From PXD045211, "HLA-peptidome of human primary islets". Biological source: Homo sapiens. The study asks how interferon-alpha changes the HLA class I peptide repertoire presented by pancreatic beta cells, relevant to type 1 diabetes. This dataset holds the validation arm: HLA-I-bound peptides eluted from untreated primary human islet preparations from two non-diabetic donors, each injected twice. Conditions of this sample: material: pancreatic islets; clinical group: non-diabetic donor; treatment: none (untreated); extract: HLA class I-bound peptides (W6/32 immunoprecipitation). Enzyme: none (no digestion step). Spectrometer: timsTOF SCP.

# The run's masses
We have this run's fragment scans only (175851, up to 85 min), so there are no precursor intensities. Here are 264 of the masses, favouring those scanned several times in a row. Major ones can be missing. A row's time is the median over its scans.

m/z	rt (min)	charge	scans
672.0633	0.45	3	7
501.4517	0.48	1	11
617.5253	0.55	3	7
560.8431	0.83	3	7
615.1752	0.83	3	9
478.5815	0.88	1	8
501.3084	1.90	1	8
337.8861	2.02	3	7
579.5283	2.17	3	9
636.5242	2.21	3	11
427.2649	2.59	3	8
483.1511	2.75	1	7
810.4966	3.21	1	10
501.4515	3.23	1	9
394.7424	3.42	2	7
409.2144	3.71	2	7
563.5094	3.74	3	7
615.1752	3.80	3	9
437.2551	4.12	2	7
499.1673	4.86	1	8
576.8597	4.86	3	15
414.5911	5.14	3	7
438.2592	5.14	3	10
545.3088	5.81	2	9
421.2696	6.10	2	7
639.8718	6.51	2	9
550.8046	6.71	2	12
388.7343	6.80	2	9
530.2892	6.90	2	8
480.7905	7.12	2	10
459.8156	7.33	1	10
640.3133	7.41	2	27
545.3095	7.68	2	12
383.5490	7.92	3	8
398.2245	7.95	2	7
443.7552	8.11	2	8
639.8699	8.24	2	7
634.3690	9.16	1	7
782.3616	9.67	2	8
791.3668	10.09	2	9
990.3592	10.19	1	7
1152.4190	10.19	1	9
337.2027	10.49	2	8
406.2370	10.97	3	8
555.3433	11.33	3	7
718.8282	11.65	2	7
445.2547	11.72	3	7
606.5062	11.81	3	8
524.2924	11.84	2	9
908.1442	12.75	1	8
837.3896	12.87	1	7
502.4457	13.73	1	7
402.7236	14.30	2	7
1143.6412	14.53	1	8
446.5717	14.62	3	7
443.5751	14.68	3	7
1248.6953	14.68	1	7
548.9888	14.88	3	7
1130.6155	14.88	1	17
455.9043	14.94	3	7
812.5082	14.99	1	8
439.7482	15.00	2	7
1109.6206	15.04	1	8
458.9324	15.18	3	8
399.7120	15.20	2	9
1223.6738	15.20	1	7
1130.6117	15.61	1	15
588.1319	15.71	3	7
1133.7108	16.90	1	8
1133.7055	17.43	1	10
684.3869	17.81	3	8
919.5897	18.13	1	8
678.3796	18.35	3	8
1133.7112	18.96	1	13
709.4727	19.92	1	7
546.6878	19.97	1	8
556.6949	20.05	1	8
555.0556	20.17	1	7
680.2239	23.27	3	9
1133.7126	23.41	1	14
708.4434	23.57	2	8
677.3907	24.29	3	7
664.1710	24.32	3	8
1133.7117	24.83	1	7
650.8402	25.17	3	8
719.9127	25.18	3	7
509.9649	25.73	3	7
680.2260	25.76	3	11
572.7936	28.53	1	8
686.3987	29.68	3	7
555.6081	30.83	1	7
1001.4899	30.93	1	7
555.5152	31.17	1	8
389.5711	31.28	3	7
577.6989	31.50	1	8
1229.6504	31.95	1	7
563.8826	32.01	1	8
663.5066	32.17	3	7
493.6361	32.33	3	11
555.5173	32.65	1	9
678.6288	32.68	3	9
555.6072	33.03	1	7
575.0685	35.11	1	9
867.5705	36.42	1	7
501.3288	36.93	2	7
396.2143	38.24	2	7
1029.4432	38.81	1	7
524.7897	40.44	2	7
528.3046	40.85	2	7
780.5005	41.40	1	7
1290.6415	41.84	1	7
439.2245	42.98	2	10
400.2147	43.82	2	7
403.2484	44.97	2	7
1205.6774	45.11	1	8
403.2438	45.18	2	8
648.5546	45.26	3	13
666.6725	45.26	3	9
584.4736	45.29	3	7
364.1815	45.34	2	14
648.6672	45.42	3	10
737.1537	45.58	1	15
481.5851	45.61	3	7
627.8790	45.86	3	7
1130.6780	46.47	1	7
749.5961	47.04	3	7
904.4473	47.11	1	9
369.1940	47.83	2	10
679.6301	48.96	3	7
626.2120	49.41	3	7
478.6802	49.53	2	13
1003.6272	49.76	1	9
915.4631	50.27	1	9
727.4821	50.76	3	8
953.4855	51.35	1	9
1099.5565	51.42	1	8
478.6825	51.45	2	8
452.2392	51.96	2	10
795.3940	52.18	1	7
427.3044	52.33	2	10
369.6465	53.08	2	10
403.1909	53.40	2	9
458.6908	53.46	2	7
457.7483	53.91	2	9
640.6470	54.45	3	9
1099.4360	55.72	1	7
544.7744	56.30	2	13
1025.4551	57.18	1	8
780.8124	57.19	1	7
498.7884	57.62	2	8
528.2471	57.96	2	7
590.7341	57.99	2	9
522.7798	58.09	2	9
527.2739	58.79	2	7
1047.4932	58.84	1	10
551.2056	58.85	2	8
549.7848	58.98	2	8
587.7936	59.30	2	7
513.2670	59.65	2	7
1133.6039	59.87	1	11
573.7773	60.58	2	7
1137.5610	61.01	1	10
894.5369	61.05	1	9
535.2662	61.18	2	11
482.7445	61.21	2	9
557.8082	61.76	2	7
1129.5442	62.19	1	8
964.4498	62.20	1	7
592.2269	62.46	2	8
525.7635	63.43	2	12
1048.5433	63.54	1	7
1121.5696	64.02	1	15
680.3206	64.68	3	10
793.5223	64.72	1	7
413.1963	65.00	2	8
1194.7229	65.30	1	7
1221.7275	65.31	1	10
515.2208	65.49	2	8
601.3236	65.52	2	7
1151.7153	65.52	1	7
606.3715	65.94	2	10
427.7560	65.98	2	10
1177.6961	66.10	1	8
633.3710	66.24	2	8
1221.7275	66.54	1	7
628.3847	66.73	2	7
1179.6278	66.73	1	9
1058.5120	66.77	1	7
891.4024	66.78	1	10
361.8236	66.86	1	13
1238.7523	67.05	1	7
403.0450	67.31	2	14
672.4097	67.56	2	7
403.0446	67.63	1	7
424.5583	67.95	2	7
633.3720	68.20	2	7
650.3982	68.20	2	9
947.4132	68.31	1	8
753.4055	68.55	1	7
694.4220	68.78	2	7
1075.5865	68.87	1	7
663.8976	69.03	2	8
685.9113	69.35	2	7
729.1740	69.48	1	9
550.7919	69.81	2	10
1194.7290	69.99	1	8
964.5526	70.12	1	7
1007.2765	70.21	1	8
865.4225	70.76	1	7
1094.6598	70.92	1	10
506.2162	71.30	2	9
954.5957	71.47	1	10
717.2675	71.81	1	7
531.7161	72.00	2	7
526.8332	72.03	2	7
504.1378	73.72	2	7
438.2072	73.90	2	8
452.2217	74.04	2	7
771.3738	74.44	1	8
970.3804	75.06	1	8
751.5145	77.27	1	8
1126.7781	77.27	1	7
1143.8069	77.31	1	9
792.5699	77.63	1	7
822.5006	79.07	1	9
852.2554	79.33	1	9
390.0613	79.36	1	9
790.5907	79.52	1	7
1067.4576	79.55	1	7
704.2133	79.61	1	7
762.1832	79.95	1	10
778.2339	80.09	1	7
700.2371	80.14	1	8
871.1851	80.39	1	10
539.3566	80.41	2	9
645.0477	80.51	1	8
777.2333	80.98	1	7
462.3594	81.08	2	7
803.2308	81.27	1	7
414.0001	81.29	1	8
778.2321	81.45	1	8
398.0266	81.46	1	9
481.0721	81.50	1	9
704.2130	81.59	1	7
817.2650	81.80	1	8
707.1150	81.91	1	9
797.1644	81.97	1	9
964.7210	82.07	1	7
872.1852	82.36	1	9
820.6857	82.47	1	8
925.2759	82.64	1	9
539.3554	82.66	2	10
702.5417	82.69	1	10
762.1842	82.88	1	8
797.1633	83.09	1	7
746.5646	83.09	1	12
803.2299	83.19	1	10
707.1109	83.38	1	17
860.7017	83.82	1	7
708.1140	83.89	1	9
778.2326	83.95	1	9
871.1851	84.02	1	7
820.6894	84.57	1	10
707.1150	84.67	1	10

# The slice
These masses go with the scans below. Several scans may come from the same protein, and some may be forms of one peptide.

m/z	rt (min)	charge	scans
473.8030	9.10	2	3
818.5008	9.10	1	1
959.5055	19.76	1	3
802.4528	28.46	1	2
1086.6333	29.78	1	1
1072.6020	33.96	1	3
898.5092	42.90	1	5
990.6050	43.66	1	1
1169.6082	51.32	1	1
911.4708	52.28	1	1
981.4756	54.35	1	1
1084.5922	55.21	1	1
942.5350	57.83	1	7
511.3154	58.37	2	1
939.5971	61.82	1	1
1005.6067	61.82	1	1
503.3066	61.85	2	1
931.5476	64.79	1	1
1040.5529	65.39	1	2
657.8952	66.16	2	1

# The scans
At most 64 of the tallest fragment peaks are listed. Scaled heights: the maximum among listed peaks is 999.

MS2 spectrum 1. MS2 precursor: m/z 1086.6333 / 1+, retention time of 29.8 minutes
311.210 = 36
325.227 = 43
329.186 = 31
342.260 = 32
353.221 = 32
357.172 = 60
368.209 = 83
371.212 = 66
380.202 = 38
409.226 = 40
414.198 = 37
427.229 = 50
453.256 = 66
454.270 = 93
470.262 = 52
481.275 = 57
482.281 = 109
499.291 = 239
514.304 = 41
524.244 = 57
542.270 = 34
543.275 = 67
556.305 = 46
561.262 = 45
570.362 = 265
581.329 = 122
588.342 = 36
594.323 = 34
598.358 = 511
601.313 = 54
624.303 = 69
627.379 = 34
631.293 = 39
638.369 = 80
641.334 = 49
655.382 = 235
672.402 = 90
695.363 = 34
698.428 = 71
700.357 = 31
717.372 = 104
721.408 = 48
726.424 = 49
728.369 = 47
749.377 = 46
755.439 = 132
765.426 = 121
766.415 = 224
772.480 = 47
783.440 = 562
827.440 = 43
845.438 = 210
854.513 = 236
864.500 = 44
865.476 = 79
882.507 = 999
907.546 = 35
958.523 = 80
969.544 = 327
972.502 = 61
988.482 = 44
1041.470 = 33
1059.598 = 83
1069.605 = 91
Annotated peaks:
ion	m/z
y6	588.34
y7 +E	717.37
y8 +Q	845.44
y9 +L	958.52
b4	499.29
b5 +V	598.36
b6 +G	655.38
b7 +Q	783.44
b8 +V	882.51
b9 +S	969.54
y7-NH3	700.36
y8-H2O	827.44
b5-NH3	581.33
b7-H2O	765.43
b7-NH3	766.42
b8-H2O	864.50
b8-NH3	865.48
a5	570.36
a6	627.38
a7	755.44
a8	854.51
precursor-NH3	1069.61
internal-QEVG	414.20
internal-LQEV	470.26
Sequence: KLQEVGQVSV, probability 99%
Protein: Integrin alpha-V (ITGAV, P06756)

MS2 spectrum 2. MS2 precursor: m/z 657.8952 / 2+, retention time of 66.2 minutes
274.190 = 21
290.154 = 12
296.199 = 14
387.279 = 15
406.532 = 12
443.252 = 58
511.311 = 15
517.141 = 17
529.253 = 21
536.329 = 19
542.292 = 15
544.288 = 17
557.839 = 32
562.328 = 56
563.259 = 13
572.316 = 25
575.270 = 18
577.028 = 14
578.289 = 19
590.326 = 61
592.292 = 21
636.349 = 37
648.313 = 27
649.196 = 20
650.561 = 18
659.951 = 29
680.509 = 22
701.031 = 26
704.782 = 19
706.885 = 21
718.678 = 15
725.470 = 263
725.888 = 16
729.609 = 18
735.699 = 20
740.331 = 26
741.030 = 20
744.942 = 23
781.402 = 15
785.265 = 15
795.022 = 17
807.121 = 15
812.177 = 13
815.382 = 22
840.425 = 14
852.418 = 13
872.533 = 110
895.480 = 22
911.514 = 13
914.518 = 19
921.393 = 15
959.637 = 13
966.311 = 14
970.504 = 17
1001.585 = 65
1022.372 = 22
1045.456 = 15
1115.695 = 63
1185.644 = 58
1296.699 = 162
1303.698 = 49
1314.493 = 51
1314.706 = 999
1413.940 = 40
Annotated peaks:
ion	m/z
y2 +RV	274.19
y3 +I	387.28
y6 +PQL	725.47
y7 +F	872.53
y8 +E	1001.59
y9++ +L	557.84
b4	443.25
b5 +F	590.33
b3-H2O	296.20
b5-H2O	572.32
a5	562.33
Sequence: VTLEFPQLIRV, probability 99%
Protein: Nuclear receptor 2C2-associated protein (NR2C2AP, Q86WQ0)

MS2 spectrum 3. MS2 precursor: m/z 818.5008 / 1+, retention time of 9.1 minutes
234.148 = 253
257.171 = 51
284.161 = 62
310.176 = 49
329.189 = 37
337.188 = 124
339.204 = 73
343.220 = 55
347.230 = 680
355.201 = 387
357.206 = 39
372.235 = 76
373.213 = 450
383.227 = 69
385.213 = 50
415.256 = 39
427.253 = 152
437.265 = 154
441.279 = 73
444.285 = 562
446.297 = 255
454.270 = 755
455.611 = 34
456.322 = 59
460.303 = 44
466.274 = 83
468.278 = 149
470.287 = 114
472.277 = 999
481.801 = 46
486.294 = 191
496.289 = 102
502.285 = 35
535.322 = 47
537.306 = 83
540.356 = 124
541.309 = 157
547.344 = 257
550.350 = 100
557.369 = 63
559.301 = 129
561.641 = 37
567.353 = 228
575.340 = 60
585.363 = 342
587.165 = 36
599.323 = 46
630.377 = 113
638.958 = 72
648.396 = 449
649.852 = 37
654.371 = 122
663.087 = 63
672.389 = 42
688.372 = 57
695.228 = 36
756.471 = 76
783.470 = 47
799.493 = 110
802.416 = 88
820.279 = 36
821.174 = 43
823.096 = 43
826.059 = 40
Annotated peaks:
ion	m/z
y2 +SK	234.15
y3 +I	347.23
y4 +V	446.30
y5 +T	547.34
y6 +T	648.40
b4	373.21
b5 +V	472.28
b6 +I	585.36
b7 +S	672.39
y6-H2O	630.38
b4-H2O	355.20
b5-H2O	454.27
b6-H2O	567.35
b7-H2O	654.37
a5	444.29
a6	557.37
internal-TTVI	415.26
Sequence: VATTVISK, probability 99%
Protein: Plasma protease C1 inhibitor (SERPING1, P05155)

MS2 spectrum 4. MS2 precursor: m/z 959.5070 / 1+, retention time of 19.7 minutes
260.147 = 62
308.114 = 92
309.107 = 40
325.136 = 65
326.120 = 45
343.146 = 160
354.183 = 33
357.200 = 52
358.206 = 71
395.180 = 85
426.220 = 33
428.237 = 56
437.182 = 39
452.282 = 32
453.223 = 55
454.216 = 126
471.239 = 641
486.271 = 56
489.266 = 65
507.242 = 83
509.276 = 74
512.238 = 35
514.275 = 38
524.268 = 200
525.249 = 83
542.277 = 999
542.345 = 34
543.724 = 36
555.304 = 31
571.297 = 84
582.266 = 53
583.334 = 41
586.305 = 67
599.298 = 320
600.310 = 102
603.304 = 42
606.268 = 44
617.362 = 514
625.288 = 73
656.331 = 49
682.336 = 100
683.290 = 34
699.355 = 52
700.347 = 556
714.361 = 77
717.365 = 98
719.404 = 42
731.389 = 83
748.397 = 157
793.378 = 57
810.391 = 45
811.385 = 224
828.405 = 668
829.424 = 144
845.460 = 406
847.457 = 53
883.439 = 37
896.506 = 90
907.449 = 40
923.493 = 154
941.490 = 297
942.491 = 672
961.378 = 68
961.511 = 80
Annotated peaks:
ion	m/z
y5	489.27
y6 +K	617.36
y7 +M	748.40
y8 +P	845.46
b3 +NPM	343.15
b4 +K	471.24
b5 +A	542.28
b6 +G	599.30
b7 +T	700.35
b8 +Q	828.41
b4-NH3	454.22
b5-H2O	524.27
b5-NH3	525.25
b6-NH3	582.27
b7-H2O	682.34
b8-H2O	810.39
b8-NH3	811.39
a5	514.28
a6	571.30
precursor-H2O	941.49
internal-MK	260.15
internal-PMK	357.20
internal-KAGT	358.21
internal-PMKA	428.24
internal-PMKAGT	586.31
b6 isotope	600.31
Sequence: NPMKAGTQL, probability 99%
Protein: Integrin alpha-V (ITGAV, P06756)

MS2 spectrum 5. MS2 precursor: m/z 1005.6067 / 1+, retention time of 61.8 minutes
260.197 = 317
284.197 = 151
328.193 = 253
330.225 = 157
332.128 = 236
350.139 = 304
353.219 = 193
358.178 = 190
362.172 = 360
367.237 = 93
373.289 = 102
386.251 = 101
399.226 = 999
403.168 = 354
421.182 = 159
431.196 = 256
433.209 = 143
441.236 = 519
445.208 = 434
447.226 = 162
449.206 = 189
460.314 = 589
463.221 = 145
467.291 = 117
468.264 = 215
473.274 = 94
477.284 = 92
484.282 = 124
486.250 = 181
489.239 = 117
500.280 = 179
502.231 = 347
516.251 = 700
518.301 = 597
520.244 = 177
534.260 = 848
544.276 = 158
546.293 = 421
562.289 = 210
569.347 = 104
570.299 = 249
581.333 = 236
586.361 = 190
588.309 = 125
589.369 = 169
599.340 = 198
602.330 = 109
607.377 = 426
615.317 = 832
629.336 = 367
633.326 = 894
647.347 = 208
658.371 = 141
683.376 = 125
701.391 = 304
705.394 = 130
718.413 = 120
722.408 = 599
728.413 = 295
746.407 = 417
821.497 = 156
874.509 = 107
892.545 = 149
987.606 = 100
Annotated peaks:
ion	m/z
y2 +KL	260.20
y3 +L	373.29
y4 +S	460.31
y5 +F	607.38
y6 +D	722.41
b3 +ALV	284.20
b4 +D	399.23
b5 +F	546.29
b6 +S	633.33
b7 +L	746.41
b8 +K	874.51
y5-H2O	589.37
y6-NH3	705.39
b6-H2O	615.32
b7-H2O	728.41
a5	518.30
a7	718.41
precursor-H2O	987.61
internal-LVD	328.19
internal-DFS-H2O	332.13
internal-DFS	350.14
internal-VDF	362.17
internal-VDFS	449.21
internal-DFSL	463.22
Sequence: ALVDFSLKL, probability 99%
Protein: Plasma protease C1 inhibitor (SERPING1, P05155)

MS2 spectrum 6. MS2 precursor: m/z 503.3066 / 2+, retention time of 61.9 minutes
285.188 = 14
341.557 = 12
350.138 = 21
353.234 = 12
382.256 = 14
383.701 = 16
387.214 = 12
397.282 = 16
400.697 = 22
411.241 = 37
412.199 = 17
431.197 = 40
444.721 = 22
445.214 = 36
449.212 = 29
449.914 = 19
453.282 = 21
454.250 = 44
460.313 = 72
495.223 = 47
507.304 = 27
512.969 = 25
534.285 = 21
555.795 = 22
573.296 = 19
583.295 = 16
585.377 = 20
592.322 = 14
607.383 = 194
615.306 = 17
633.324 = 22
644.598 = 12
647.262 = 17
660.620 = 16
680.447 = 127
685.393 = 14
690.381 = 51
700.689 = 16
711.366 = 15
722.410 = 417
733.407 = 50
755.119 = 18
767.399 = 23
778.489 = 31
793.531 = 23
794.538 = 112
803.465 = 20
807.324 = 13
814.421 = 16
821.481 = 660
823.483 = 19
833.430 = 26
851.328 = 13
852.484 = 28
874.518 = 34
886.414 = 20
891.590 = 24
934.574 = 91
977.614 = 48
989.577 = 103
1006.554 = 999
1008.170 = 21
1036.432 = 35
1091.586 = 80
The same neutral mass as scan 5, in a different charge state and at about the same time. The peaks in common include scan 5's b6, b8, y4, y5 and y6.
Annotated peaks:
ion	m/z
y4	460.31
y5 +F	607.38
y6 +D	722.41
y7 +V	821.48
y7++	411.24
y8 +L	934.57
b6	633.32
b8 +LK	874.52
y7-H2O	803.47
b6-H2O	615.31
internal-DFS	350.14
Sequence: ALVDFSLKL, probability 99%
Protein: Plasma protease C1 inhibitor (SERPING1, P05155)

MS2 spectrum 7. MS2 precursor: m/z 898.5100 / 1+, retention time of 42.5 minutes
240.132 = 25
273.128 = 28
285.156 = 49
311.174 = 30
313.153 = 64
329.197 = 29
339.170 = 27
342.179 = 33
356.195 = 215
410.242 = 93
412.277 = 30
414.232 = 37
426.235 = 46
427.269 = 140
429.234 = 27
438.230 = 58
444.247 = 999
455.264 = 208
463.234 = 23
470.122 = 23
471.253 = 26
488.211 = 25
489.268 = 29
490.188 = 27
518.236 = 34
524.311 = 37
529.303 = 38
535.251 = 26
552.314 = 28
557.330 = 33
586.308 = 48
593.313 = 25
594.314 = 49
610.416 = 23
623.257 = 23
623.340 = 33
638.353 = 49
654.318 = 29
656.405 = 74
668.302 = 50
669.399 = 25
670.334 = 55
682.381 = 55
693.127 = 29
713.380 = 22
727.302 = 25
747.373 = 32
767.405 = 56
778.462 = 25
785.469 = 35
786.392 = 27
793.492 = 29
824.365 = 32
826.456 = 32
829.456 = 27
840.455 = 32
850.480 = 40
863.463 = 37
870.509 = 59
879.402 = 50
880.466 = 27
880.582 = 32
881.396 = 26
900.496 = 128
Annotated peaks:
ion	m/z
y4	444.25
b3 +GLN	285.16
b4 +A	356.20
b5 +V	455.26
b6 +P	552.31
b8 +SQ	767.41
y4-H2O	426.24
b4-NH3	339.17
b5-NH3	438.23
a5	427.27
internal-PSQ	313.15
Sequence: GLNAVPSQI, probability 85%; NQLVPTNL, probability 10%
Another sequence also explains some of the peaks.
Protein: Integrin alpha-V (ITGAV, P06756)

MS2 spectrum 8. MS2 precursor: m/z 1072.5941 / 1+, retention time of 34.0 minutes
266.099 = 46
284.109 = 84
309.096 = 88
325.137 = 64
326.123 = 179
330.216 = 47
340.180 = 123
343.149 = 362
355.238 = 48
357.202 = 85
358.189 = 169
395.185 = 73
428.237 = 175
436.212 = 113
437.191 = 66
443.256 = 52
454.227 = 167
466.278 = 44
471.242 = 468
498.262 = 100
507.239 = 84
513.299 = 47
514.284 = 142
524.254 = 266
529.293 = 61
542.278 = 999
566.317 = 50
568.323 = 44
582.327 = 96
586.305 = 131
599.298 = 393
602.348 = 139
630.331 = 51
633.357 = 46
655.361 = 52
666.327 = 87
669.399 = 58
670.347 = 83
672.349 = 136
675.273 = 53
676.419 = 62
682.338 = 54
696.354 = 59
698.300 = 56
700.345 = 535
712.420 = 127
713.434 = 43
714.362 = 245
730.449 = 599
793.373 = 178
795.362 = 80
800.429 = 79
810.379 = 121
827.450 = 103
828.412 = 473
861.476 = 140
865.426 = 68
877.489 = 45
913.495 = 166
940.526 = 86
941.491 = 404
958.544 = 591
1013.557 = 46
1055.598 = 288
Compared with scan 4, the neutral mass is about 113.09 Da heavier. Shared peaks include scan 4's b3, b4, b5, b6, b7 and b8. Shifted by that mass: that scan's y5 to 602.35 (y6 here), y6 to 730.45 (y7 here), y7 to 861.48 (y8 here), y8 to 958.54 (y9 here).
Annotated peaks:
ion	m/z
y6	602.35
y7 +K	730.45
y8 +M	861.48
y9 +P	958.54
b3 +NPM	343.15
b4 +K	471.24
b5 +A	542.28
b6 +G	599.30
b7 +T	700.35
b8 +Q	828.41
b9 +L	941.49
y3-H2O	355.24
y5-H2O	513.30
y5-NH3	514.28
y7-NH3	713.43
y9-H2O	940.53
b7-H2O	682.34
a7	672.35
a9	913.50
internal-PMK	357.20
internal-PMKA	428.24
internal-PMKAGT	586.31
Sequence: NPMKAGTQLL, probability 99%
Protein: Integrin alpha-V (ITGAV, P06756)

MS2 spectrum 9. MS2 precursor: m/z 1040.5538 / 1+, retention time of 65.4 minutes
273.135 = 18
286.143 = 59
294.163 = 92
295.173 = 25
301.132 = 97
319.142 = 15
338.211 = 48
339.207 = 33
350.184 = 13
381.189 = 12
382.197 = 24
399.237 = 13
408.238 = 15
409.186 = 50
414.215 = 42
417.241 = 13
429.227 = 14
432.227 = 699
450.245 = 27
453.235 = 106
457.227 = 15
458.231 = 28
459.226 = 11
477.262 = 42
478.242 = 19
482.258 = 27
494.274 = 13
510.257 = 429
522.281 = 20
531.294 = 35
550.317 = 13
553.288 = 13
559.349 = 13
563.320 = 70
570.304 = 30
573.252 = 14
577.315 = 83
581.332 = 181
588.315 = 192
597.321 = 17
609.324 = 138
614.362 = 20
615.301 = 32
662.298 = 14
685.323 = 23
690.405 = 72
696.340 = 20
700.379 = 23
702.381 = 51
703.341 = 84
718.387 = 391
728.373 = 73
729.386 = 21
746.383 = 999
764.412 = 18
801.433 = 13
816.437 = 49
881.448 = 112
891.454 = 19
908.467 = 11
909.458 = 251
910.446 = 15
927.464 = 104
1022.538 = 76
Annotated peaks:
ion	m/z
y3 +HYL	432.23
y4 +V	531.29
y5 +G	588.32
y6 +D	703.34
y7 +L	816.44
b3 +(pyro)-QIL	338.21
b4 +D	453.24
b5 +G	510.26
b6 +V	609.32
b7 +H	746.38
b8 +Y	909.46
y3-H2O	414.22
y6-H2O	685.32
b7-H2O	728.37
b8-H2O	891.45
a5	482.26
a6	581.33
a7	718.39
a8	881.45
precursor-H2O	1022.54
internal-HY-CO	273.14
internal-LDG	286.14
internal-HY	301.13
internal-DGVH	409.19
internal-GVHY	457.23
b7-H2O isotope	729.39
b8 isotope	910.45
Sequence: (pyro)-QILDGVHYL, probability 99%
Protein: Death-associated protein kinase 3 (DAPK3, O43293)

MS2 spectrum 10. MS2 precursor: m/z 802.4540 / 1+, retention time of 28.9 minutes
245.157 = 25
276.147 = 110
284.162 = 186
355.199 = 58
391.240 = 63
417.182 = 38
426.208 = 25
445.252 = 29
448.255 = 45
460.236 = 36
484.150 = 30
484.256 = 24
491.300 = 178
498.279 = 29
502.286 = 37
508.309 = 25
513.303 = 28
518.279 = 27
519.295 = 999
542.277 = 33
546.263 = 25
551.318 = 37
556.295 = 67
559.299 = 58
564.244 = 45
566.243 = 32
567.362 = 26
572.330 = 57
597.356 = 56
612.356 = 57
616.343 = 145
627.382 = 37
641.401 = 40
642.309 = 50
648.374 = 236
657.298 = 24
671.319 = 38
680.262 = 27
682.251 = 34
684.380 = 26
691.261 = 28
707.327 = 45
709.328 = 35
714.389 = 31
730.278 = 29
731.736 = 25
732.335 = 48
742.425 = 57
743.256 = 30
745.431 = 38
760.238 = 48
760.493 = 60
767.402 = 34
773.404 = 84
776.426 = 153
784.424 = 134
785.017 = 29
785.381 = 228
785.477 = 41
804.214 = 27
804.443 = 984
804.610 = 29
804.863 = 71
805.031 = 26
Annotated peaks:
ion	m/z
y3 +PPA	284.16
y4 +A	355.20
y6 +PV	551.32
y7 +P	648.37
y8 +P	745.43
b5	448.26
b6 +A	519.30
b7 +P	616.34
a6	491.30
precursor-H2O	784.42
internal-PPPV	391.24
Sequence: GPPPVAPPA, probability 99%
Protein: Insulin-like growth factor-binding protein 2 (IGFBP2, P18065)

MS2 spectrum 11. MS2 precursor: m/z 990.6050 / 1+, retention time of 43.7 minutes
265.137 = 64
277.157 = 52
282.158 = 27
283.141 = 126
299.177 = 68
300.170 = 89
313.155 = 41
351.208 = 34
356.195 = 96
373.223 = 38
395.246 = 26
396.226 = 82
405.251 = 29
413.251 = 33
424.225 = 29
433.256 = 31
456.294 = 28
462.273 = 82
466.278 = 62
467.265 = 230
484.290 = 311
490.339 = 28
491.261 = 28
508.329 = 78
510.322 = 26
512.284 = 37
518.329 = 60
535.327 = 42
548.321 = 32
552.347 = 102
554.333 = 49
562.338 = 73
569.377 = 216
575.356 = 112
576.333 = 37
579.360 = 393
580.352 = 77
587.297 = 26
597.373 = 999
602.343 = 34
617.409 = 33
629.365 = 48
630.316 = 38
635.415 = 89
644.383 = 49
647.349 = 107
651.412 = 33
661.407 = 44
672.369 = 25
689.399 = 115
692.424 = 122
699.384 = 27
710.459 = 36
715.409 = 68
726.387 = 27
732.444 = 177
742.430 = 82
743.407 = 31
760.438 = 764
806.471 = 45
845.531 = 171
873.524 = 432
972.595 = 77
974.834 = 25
Annotated peaks:
ion	m/z
y5	635.42
y7 +NG	806.47
b3 +ALN	299.18
b4 +G	356.20
b5 +K	484.29
b6 +L	597.37
b7 +Y	760.44
b8 +I	873.52
b5-H2O	466.28
b5-NH3	467.27
b6-H2O	579.36
b6-NH3	580.35
b7-H2O	742.43
b7-NH3	743.41
a5	456.29
a6	569.38
a7	732.44
a8	845.53
precursor-H2O	972.60
internal-LY	277.16
internal-NGK	300.17
internal-KLY	405.25
internal-LNGK	413.25
internal-GKLY	462.27
internal-KLYI	518.33
Sequence: ALNGKLYIV, probability 99%
Protein: Influenza virus NS1A-binding protein (IVNS1ABP, Q9Y6Y0)

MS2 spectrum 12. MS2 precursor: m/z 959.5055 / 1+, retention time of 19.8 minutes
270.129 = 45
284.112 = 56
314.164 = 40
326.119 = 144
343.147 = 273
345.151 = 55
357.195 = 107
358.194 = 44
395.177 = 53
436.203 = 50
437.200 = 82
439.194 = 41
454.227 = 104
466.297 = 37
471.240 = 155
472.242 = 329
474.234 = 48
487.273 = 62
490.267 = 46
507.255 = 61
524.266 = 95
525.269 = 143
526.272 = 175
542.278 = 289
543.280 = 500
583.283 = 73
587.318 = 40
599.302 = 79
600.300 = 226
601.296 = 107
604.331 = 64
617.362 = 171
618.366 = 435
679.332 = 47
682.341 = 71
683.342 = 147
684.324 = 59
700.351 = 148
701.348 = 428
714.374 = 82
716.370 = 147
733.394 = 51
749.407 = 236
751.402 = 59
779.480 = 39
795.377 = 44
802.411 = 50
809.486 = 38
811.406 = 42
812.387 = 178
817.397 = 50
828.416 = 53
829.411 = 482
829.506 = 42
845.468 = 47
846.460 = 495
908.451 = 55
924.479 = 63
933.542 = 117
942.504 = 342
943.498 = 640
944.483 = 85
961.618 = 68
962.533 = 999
Same precursor as scan 4 and at about the same time. The peaks in common include scan 4's b3, b4, b5, b6, b7, b8, y6 and y8.
Annotated peaks:
ion	m/z
y6	617.36
y8 +PM	845.47
b3 +NPM	343.15
b4 +K	471.24
b5 +A	542.28
b6 +G	599.30
b7 +T	700.35
b8 +Q	828.42
y5-NH3	472.24
b4-NH3	454.23
b5-H2O	524.27
b5-NH3	525.27
b7-H2O	682.34
b7-NH3	683.34
b8-NH3	811.41
precursor-NH3	942.50
internal-PMK	357.20
internal-PMK isotope	358.19
Sequence: NPMKAGTQL, probability 99%
Protein: Integrin alpha-V (ITGAV, P06756)

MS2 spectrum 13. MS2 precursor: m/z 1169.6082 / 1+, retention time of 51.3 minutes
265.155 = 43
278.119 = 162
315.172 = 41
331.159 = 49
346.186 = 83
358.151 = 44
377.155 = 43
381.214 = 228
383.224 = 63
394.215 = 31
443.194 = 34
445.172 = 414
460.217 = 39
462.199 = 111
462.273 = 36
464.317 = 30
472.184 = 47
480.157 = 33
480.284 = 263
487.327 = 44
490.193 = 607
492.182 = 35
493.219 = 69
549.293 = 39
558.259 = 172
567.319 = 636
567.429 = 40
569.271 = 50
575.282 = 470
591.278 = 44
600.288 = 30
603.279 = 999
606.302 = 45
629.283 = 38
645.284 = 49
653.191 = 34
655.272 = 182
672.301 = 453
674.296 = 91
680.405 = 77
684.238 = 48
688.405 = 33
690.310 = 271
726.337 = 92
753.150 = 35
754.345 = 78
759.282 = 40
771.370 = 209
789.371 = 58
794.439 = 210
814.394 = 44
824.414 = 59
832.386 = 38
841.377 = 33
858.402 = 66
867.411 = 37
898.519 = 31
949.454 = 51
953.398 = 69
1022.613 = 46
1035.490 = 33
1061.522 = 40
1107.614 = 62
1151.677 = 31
Annotated peaks:
ion	m/z
y3 +SFK	381.21
y4 +V	480.28
y5 +S	567.32
y6 +I	680.41
y7 +N	794.44
b4	490.19
b5 +I	603.28
b6 +S	690.31
b7 +V	789.37
y4-H2O	462.27
b6-H2O	672.30
b7-H2O	771.37
b8-H2O	858.40
a4	462.20
a5	575.28
internal-YN	278.12
internal-NIS	315.17
Sequence: (pyro)-QTYNISVSFK, probability 99%
Protein: Protein bicaudal C homolog 1 (BICC1, Q9H694)

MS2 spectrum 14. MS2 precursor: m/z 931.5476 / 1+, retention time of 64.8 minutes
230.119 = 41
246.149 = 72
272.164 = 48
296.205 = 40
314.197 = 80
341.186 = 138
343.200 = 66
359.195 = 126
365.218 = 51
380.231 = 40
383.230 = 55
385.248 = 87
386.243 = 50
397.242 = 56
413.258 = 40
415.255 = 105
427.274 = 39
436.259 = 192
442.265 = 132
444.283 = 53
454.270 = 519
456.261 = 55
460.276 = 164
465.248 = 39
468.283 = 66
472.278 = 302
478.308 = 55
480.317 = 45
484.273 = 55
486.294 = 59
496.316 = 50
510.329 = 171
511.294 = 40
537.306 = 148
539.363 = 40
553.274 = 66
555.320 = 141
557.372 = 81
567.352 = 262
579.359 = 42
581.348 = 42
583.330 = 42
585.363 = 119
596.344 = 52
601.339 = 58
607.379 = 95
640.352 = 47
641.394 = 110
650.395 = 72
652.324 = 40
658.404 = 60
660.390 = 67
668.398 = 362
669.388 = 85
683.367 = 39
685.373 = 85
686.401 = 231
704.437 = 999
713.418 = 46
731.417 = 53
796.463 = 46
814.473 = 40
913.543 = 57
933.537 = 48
Annotated peaks:
ion	m/z
y2 +QV	246.15
y4 +LT	460.28
y6 +SL	660.39
y7 +A	731.42
b3 +SIA	272.16
b4 +S	359.20
b5 +L	472.28
b6 +L	585.36
b7 +T	686.40
b8 +Q	814.47
y4-H2O	442.27
y7-H2O	713.42
b4-H2O	341.19
b5-H2O	454.27
b6-H2O	567.35
b7-H2O	668.40
b8-H2O	796.46
a5	444.28
a6	557.37
precursor-H2O	913.54
internal-TQ	230.12
internal-LTQ	343.20
internal-IASL	385.25
internal-SLLT	415.26
Sequence: SIASLLTQV, probability 99%
Protein: Plasma protease C1 inhibitor (SERPING1, P05155)

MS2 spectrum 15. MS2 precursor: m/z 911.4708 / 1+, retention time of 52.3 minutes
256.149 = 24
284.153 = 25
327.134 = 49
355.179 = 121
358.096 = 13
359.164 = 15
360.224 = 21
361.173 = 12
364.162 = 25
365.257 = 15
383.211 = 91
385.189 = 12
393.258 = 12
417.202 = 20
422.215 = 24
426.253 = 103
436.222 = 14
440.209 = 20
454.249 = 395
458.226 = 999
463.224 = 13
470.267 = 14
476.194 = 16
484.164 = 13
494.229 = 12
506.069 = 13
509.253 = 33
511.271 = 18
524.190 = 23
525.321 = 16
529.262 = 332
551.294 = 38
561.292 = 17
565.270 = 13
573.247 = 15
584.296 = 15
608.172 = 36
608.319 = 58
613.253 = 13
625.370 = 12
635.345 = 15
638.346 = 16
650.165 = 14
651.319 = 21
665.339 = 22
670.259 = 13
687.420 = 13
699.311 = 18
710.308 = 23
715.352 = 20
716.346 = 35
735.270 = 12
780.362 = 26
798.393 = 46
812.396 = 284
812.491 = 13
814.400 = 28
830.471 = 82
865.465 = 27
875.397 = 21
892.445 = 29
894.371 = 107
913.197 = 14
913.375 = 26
Annotated peaks:
ion	m/z
y4	361.17
y5 +P	458.23
y6 +A	529.26
y7 +W	715.35
y8 +P	812.40
b3 +VPW	383.21
b4 +A	454.25
b5 +P	551.29
b6 +G	608.32
b7 +G	665.34
b8 +D	780.36
y5-H2O	440.21
b4-H2O	436.22
a4	426.25
internal-PGGD	327.13
internal-PWA	355.18
internal-PWAPG	509.25
Sequence: VPWAPGGDL, probability 99%
Protein: E3 ubiquitin-protein ligase RNF149 (RNF149, Q8NC42)

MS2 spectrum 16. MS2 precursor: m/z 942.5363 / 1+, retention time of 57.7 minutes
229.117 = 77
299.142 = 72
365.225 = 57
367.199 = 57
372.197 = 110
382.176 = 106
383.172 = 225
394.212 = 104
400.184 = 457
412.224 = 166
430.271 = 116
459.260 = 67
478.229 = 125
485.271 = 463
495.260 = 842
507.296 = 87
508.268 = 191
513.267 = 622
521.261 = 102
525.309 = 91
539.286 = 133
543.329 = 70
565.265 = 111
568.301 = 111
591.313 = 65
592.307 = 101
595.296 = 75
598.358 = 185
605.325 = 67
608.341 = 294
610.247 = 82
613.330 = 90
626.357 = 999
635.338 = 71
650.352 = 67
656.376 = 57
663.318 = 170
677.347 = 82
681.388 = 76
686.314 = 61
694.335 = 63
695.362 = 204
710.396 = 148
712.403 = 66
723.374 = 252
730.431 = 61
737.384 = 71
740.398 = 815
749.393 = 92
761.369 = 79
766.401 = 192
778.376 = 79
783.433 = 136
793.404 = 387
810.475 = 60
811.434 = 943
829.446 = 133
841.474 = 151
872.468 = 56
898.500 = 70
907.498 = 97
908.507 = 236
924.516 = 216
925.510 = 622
Annotated peaks:
ion	m/z
y4	430.27
y8	841.47
b4	400.18
b5 +L	513.27
b6 +L	626.36
b7 +N	740.40
b8 +A	811.43
b4-H2O	382.18
b5-H2O	495.26
b6-H2O	608.34
b7-NH3	723.37
b8-H2O	793.40
a5	485.27
a6	598.36
a7	712.40
a8	783.43
precursor-H2O	924.52
precursor-NH3	925.51
internal-PNSL	412.22
internal-PNSLL	525.31
Sequence: TPNSLLNAL, probability 99%
Protein: Protein bicaudal C homolog 1 (BICC1, Q9H694)

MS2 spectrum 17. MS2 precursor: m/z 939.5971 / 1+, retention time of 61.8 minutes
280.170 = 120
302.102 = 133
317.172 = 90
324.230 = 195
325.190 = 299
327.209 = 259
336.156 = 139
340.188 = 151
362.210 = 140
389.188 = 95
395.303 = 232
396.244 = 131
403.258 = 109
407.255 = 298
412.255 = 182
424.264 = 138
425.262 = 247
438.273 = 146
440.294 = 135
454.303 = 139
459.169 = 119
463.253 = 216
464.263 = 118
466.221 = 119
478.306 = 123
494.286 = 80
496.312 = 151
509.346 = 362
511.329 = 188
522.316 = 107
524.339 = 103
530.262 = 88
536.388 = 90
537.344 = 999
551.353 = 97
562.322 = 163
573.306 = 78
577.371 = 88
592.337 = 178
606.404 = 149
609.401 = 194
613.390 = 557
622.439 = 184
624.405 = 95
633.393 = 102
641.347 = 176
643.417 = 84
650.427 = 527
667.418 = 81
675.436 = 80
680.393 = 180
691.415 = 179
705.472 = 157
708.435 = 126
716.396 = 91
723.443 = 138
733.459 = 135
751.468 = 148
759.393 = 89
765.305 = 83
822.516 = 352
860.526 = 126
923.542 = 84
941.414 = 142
Annotated peaks:
ion	m/z
y4	403.26
y6 +PL	613.39
b3 +VLN	327.21
b4 +P	424.26
b5 +L	537.34
b6 +I	650.43
b7 +T	751.47
b8 +A	822.52
b6-NH3	633.39
b7-H2O	733.46
a5	509.35
a6	622.44
internal-PLI	324.23
internal-LNP	325.19
internal-LNPL	438.27
internal-PLITA	496.31
Sequence: VLNPLITAV, probability 99%
Protein: Protein FAM114A2 (FAM114A2, Q9NRY5)

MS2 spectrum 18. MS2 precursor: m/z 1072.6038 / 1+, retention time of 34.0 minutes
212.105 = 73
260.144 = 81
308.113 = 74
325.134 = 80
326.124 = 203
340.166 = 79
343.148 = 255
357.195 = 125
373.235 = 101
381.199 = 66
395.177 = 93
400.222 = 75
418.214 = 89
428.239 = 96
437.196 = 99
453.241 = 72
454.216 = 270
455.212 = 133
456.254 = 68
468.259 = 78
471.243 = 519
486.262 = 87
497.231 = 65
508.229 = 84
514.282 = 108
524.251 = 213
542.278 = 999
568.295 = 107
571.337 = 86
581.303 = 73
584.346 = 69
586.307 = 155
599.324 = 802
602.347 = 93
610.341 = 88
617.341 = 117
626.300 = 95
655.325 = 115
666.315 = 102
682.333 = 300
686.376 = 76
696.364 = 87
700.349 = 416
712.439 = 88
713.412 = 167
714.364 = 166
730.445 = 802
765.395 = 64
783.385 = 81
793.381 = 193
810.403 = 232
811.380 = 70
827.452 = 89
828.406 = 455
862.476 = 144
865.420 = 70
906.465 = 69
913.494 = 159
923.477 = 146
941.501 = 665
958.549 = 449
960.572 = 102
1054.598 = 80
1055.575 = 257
The same precursor as scan 8 and at about the same time. Shared peaks include that scan's b4, b5, b7, b8, b9, y6, y7 and y9.
Annotated peaks:
ion	m/z
y6	602.35
y7 +K	730.45
y9 +PM	958.55
b2 +NP	212.11
b3 +M	343.15
b4 +K	471.24
b5 +A	542.28
b7 +GT	700.35
b8 +Q	828.41
b9 +L	941.50
y5-NH3	514.28
y6-H2O	584.35
y7-H2O	712.44
y7-NH3	713.41
b6-H2O	581.30
b7-H2O	682.33
b8-H2O	810.40
b8-NH3	811.38
b9-H2O	923.48
a9	913.49
precursor-H2O	1054.60
precursor-NH3	1055.58
internal-MK	260.14
internal-PMK	357.20
internal-GTQL	400.22
internal-PMKA	428.24
internal-PMKAGT	586.31
Sequence: NPMKAGTQLL, probability 99%
Protein: Integrin alpha-V (ITGAV, P06756)

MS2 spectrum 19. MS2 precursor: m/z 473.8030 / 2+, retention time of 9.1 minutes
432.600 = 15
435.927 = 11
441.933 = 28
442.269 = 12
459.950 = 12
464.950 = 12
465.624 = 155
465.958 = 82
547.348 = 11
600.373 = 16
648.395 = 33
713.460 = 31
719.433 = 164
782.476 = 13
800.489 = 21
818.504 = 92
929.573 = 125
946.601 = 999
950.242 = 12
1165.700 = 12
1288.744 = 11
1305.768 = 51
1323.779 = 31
Compared with scan 3, this peptide measures about 128.10 Da heavier. Shared peaks include scan 3's y5 and y6. Shifted by that mass: scan 3's b5 to 600.37 (b6 here), b6 to 713.46 (b7 here), b7 to 800.49 (b8 here).
Annotated peaks:
ion	m/z
y5	547.35
y6 +T	648.40
y7 +A	719.43
y8 +V	818.50
b6	600.37
b7 +I	713.46
b8 +S	800.49
b8-H2O	782.48
precursor	946.60
Sequence: KVATTVISK, probability 99%
Protein: Plasma protease C1 inhibitor (SERPING1, P05155)

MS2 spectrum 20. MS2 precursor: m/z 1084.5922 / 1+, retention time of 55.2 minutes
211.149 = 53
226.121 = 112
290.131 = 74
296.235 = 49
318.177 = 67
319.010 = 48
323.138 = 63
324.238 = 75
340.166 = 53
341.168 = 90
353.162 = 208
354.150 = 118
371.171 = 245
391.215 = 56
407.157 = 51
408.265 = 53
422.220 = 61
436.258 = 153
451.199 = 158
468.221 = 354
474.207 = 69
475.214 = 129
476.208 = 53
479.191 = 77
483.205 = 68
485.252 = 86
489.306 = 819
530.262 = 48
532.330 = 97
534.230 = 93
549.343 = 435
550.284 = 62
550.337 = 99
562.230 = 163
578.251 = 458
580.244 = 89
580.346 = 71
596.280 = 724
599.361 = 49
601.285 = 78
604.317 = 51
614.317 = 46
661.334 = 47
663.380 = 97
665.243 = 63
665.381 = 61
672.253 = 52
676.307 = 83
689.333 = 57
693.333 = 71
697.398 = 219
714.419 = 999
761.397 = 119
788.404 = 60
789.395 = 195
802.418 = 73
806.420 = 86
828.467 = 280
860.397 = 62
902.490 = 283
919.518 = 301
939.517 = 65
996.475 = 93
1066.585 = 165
Annotated peaks:
ion	m/z
y4	489.31
y6 +PQ	714.42
y7 +N	828.47
b3 +QQN	371.17
b4 +P	468.22
b5 +Q	596.28
b6 +P	693.33
b7 +L	806.42
b8 +I	919.52
y6-NH3	697.40
b4-NH3	451.20
b6-NH3	676.31
b7-H2O	788.40
b7-NH3	789.40
b8-NH3	902.49
precursor-H2O	1066.59
internal-PL	211.15
internal-PQ	226.12
internal-QNP	340.17
internal-PQPL	436.26
internal-PQPLI	549.34
internal-PQPLI isotope	550.34
Sequence: QQNPQPLIF, probability 99%
Protein: AH receptor-interacting protein (AIP, O00170)

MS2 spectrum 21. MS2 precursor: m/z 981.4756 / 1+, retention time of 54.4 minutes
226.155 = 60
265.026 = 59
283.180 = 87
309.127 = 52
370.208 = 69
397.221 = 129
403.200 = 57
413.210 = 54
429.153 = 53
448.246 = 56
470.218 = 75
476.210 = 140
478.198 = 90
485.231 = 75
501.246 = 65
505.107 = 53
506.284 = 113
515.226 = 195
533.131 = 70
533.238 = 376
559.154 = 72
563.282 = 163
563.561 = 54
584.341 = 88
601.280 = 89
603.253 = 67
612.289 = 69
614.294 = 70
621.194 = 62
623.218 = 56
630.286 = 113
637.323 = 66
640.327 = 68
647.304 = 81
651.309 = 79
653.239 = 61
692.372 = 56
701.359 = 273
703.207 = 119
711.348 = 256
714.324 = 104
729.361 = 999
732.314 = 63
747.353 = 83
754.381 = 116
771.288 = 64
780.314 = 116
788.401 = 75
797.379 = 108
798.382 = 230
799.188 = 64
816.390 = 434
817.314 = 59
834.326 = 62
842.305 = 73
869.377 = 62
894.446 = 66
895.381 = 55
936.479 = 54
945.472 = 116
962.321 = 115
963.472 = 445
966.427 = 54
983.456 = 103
Annotated peaks:
ion	m/z
y6	563.28
y8 +FS	797.38
y9 +P	894.45
b5	476.21
b6 +G	533.24
b7 +P	630.29
b8 +V	729.36
b9 +S	816.39
b6-H2O	515.23
b7-H2O	612.29
b8-H2O	711.35
b9-H2O	798.38
a8	701.36
a9	788.40
precursor-H2O	963.47
Sequence: SPFSGGPVSF, probability 99%
Protein: POU domain, class 5, transcription factor 1 (POU5F1, Q01860) (or a close relative)

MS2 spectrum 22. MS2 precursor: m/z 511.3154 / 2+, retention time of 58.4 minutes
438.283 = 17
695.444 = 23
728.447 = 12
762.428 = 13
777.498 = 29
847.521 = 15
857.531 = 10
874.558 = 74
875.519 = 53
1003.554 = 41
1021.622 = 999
Annotated peaks:
ion	m/z
y6	777.50
y7 +P	874.56
b6	762.43
b7 +L	875.52
b7-H2O	857.53
a7	847.52
precursor	1021.62
Sequence: FPLRFTLK, probability 60%; FPLTLRFK, probability 30%
Another sequence also explains some of the peaks.
Protein: TELO2-interacting protein 1 homolog (TTI1, O43156), if the peptide is right

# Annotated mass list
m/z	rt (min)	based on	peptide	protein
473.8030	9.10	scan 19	KVATTVISK	SERPING1
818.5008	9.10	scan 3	VATTVISK	SERPING1
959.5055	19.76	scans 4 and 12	NPMKAGTQL	ITGAV
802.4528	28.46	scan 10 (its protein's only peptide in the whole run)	GPPPVAPPA	IGFBP2 (rests on one peptide)
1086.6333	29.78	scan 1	KLQEVGQVSV	ITGAV
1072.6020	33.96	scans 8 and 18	NPMKAGTQLL	ITGAV
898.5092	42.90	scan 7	GLNAVPSQI	ITGAV
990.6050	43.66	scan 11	ALNGKLYIV	IVNS1ABP
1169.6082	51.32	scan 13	(pyro)-QTYNISVSFK	BICC1
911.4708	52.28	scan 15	VPWAPGGDL	RNF149
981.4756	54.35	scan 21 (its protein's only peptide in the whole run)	SPFSGGPVSF	POU5F1 (or a close relative) (rests on one peptide)
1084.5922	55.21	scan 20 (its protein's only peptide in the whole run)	QQNPQPLIF	AIP (rests on one peptide)
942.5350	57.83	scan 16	TPNSLLNAL	BICC1
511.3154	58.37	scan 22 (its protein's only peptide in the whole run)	FPLRFTLK (uncertain)	TTI1, if the peptide is right (rests on one peptide)
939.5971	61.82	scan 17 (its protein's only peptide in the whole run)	VLNPLITAV	FAM114A2 (rests on one peptide)
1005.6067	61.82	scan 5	ALVDFSLKL	SERPING1
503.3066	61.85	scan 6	ALVDFSLKL	SERPING1
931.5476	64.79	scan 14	SIASLLTQV	SERPING1
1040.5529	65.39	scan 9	(pyro)-QILDGVHYL	DAPK3
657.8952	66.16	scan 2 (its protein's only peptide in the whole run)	VTLEFPQLIRV	NR2C2AP (rests on one peptide)

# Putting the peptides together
- Scans 1, 4, 7, 8, 12 and 18: 4 peptides of Integrin alpha-V (ITGAV, P06756). These scans cover residues 338-347, 412-420 and 715-724 of its 1048 residues.
- Scans 3, 5, 6, 14 and 19: 4 peptides of Plasma protease C1 inhibitor (SERPING1, P05155). These scans cover residues 44-52, 145-153 and 173-181 of its 500 residues.
- Scans 13 and 16: 2 peptides of Protein bicaudal C homolog 1 (BICC1, Q9H694). These scans cover residues 233-242 and 470-478 of its 974 residues.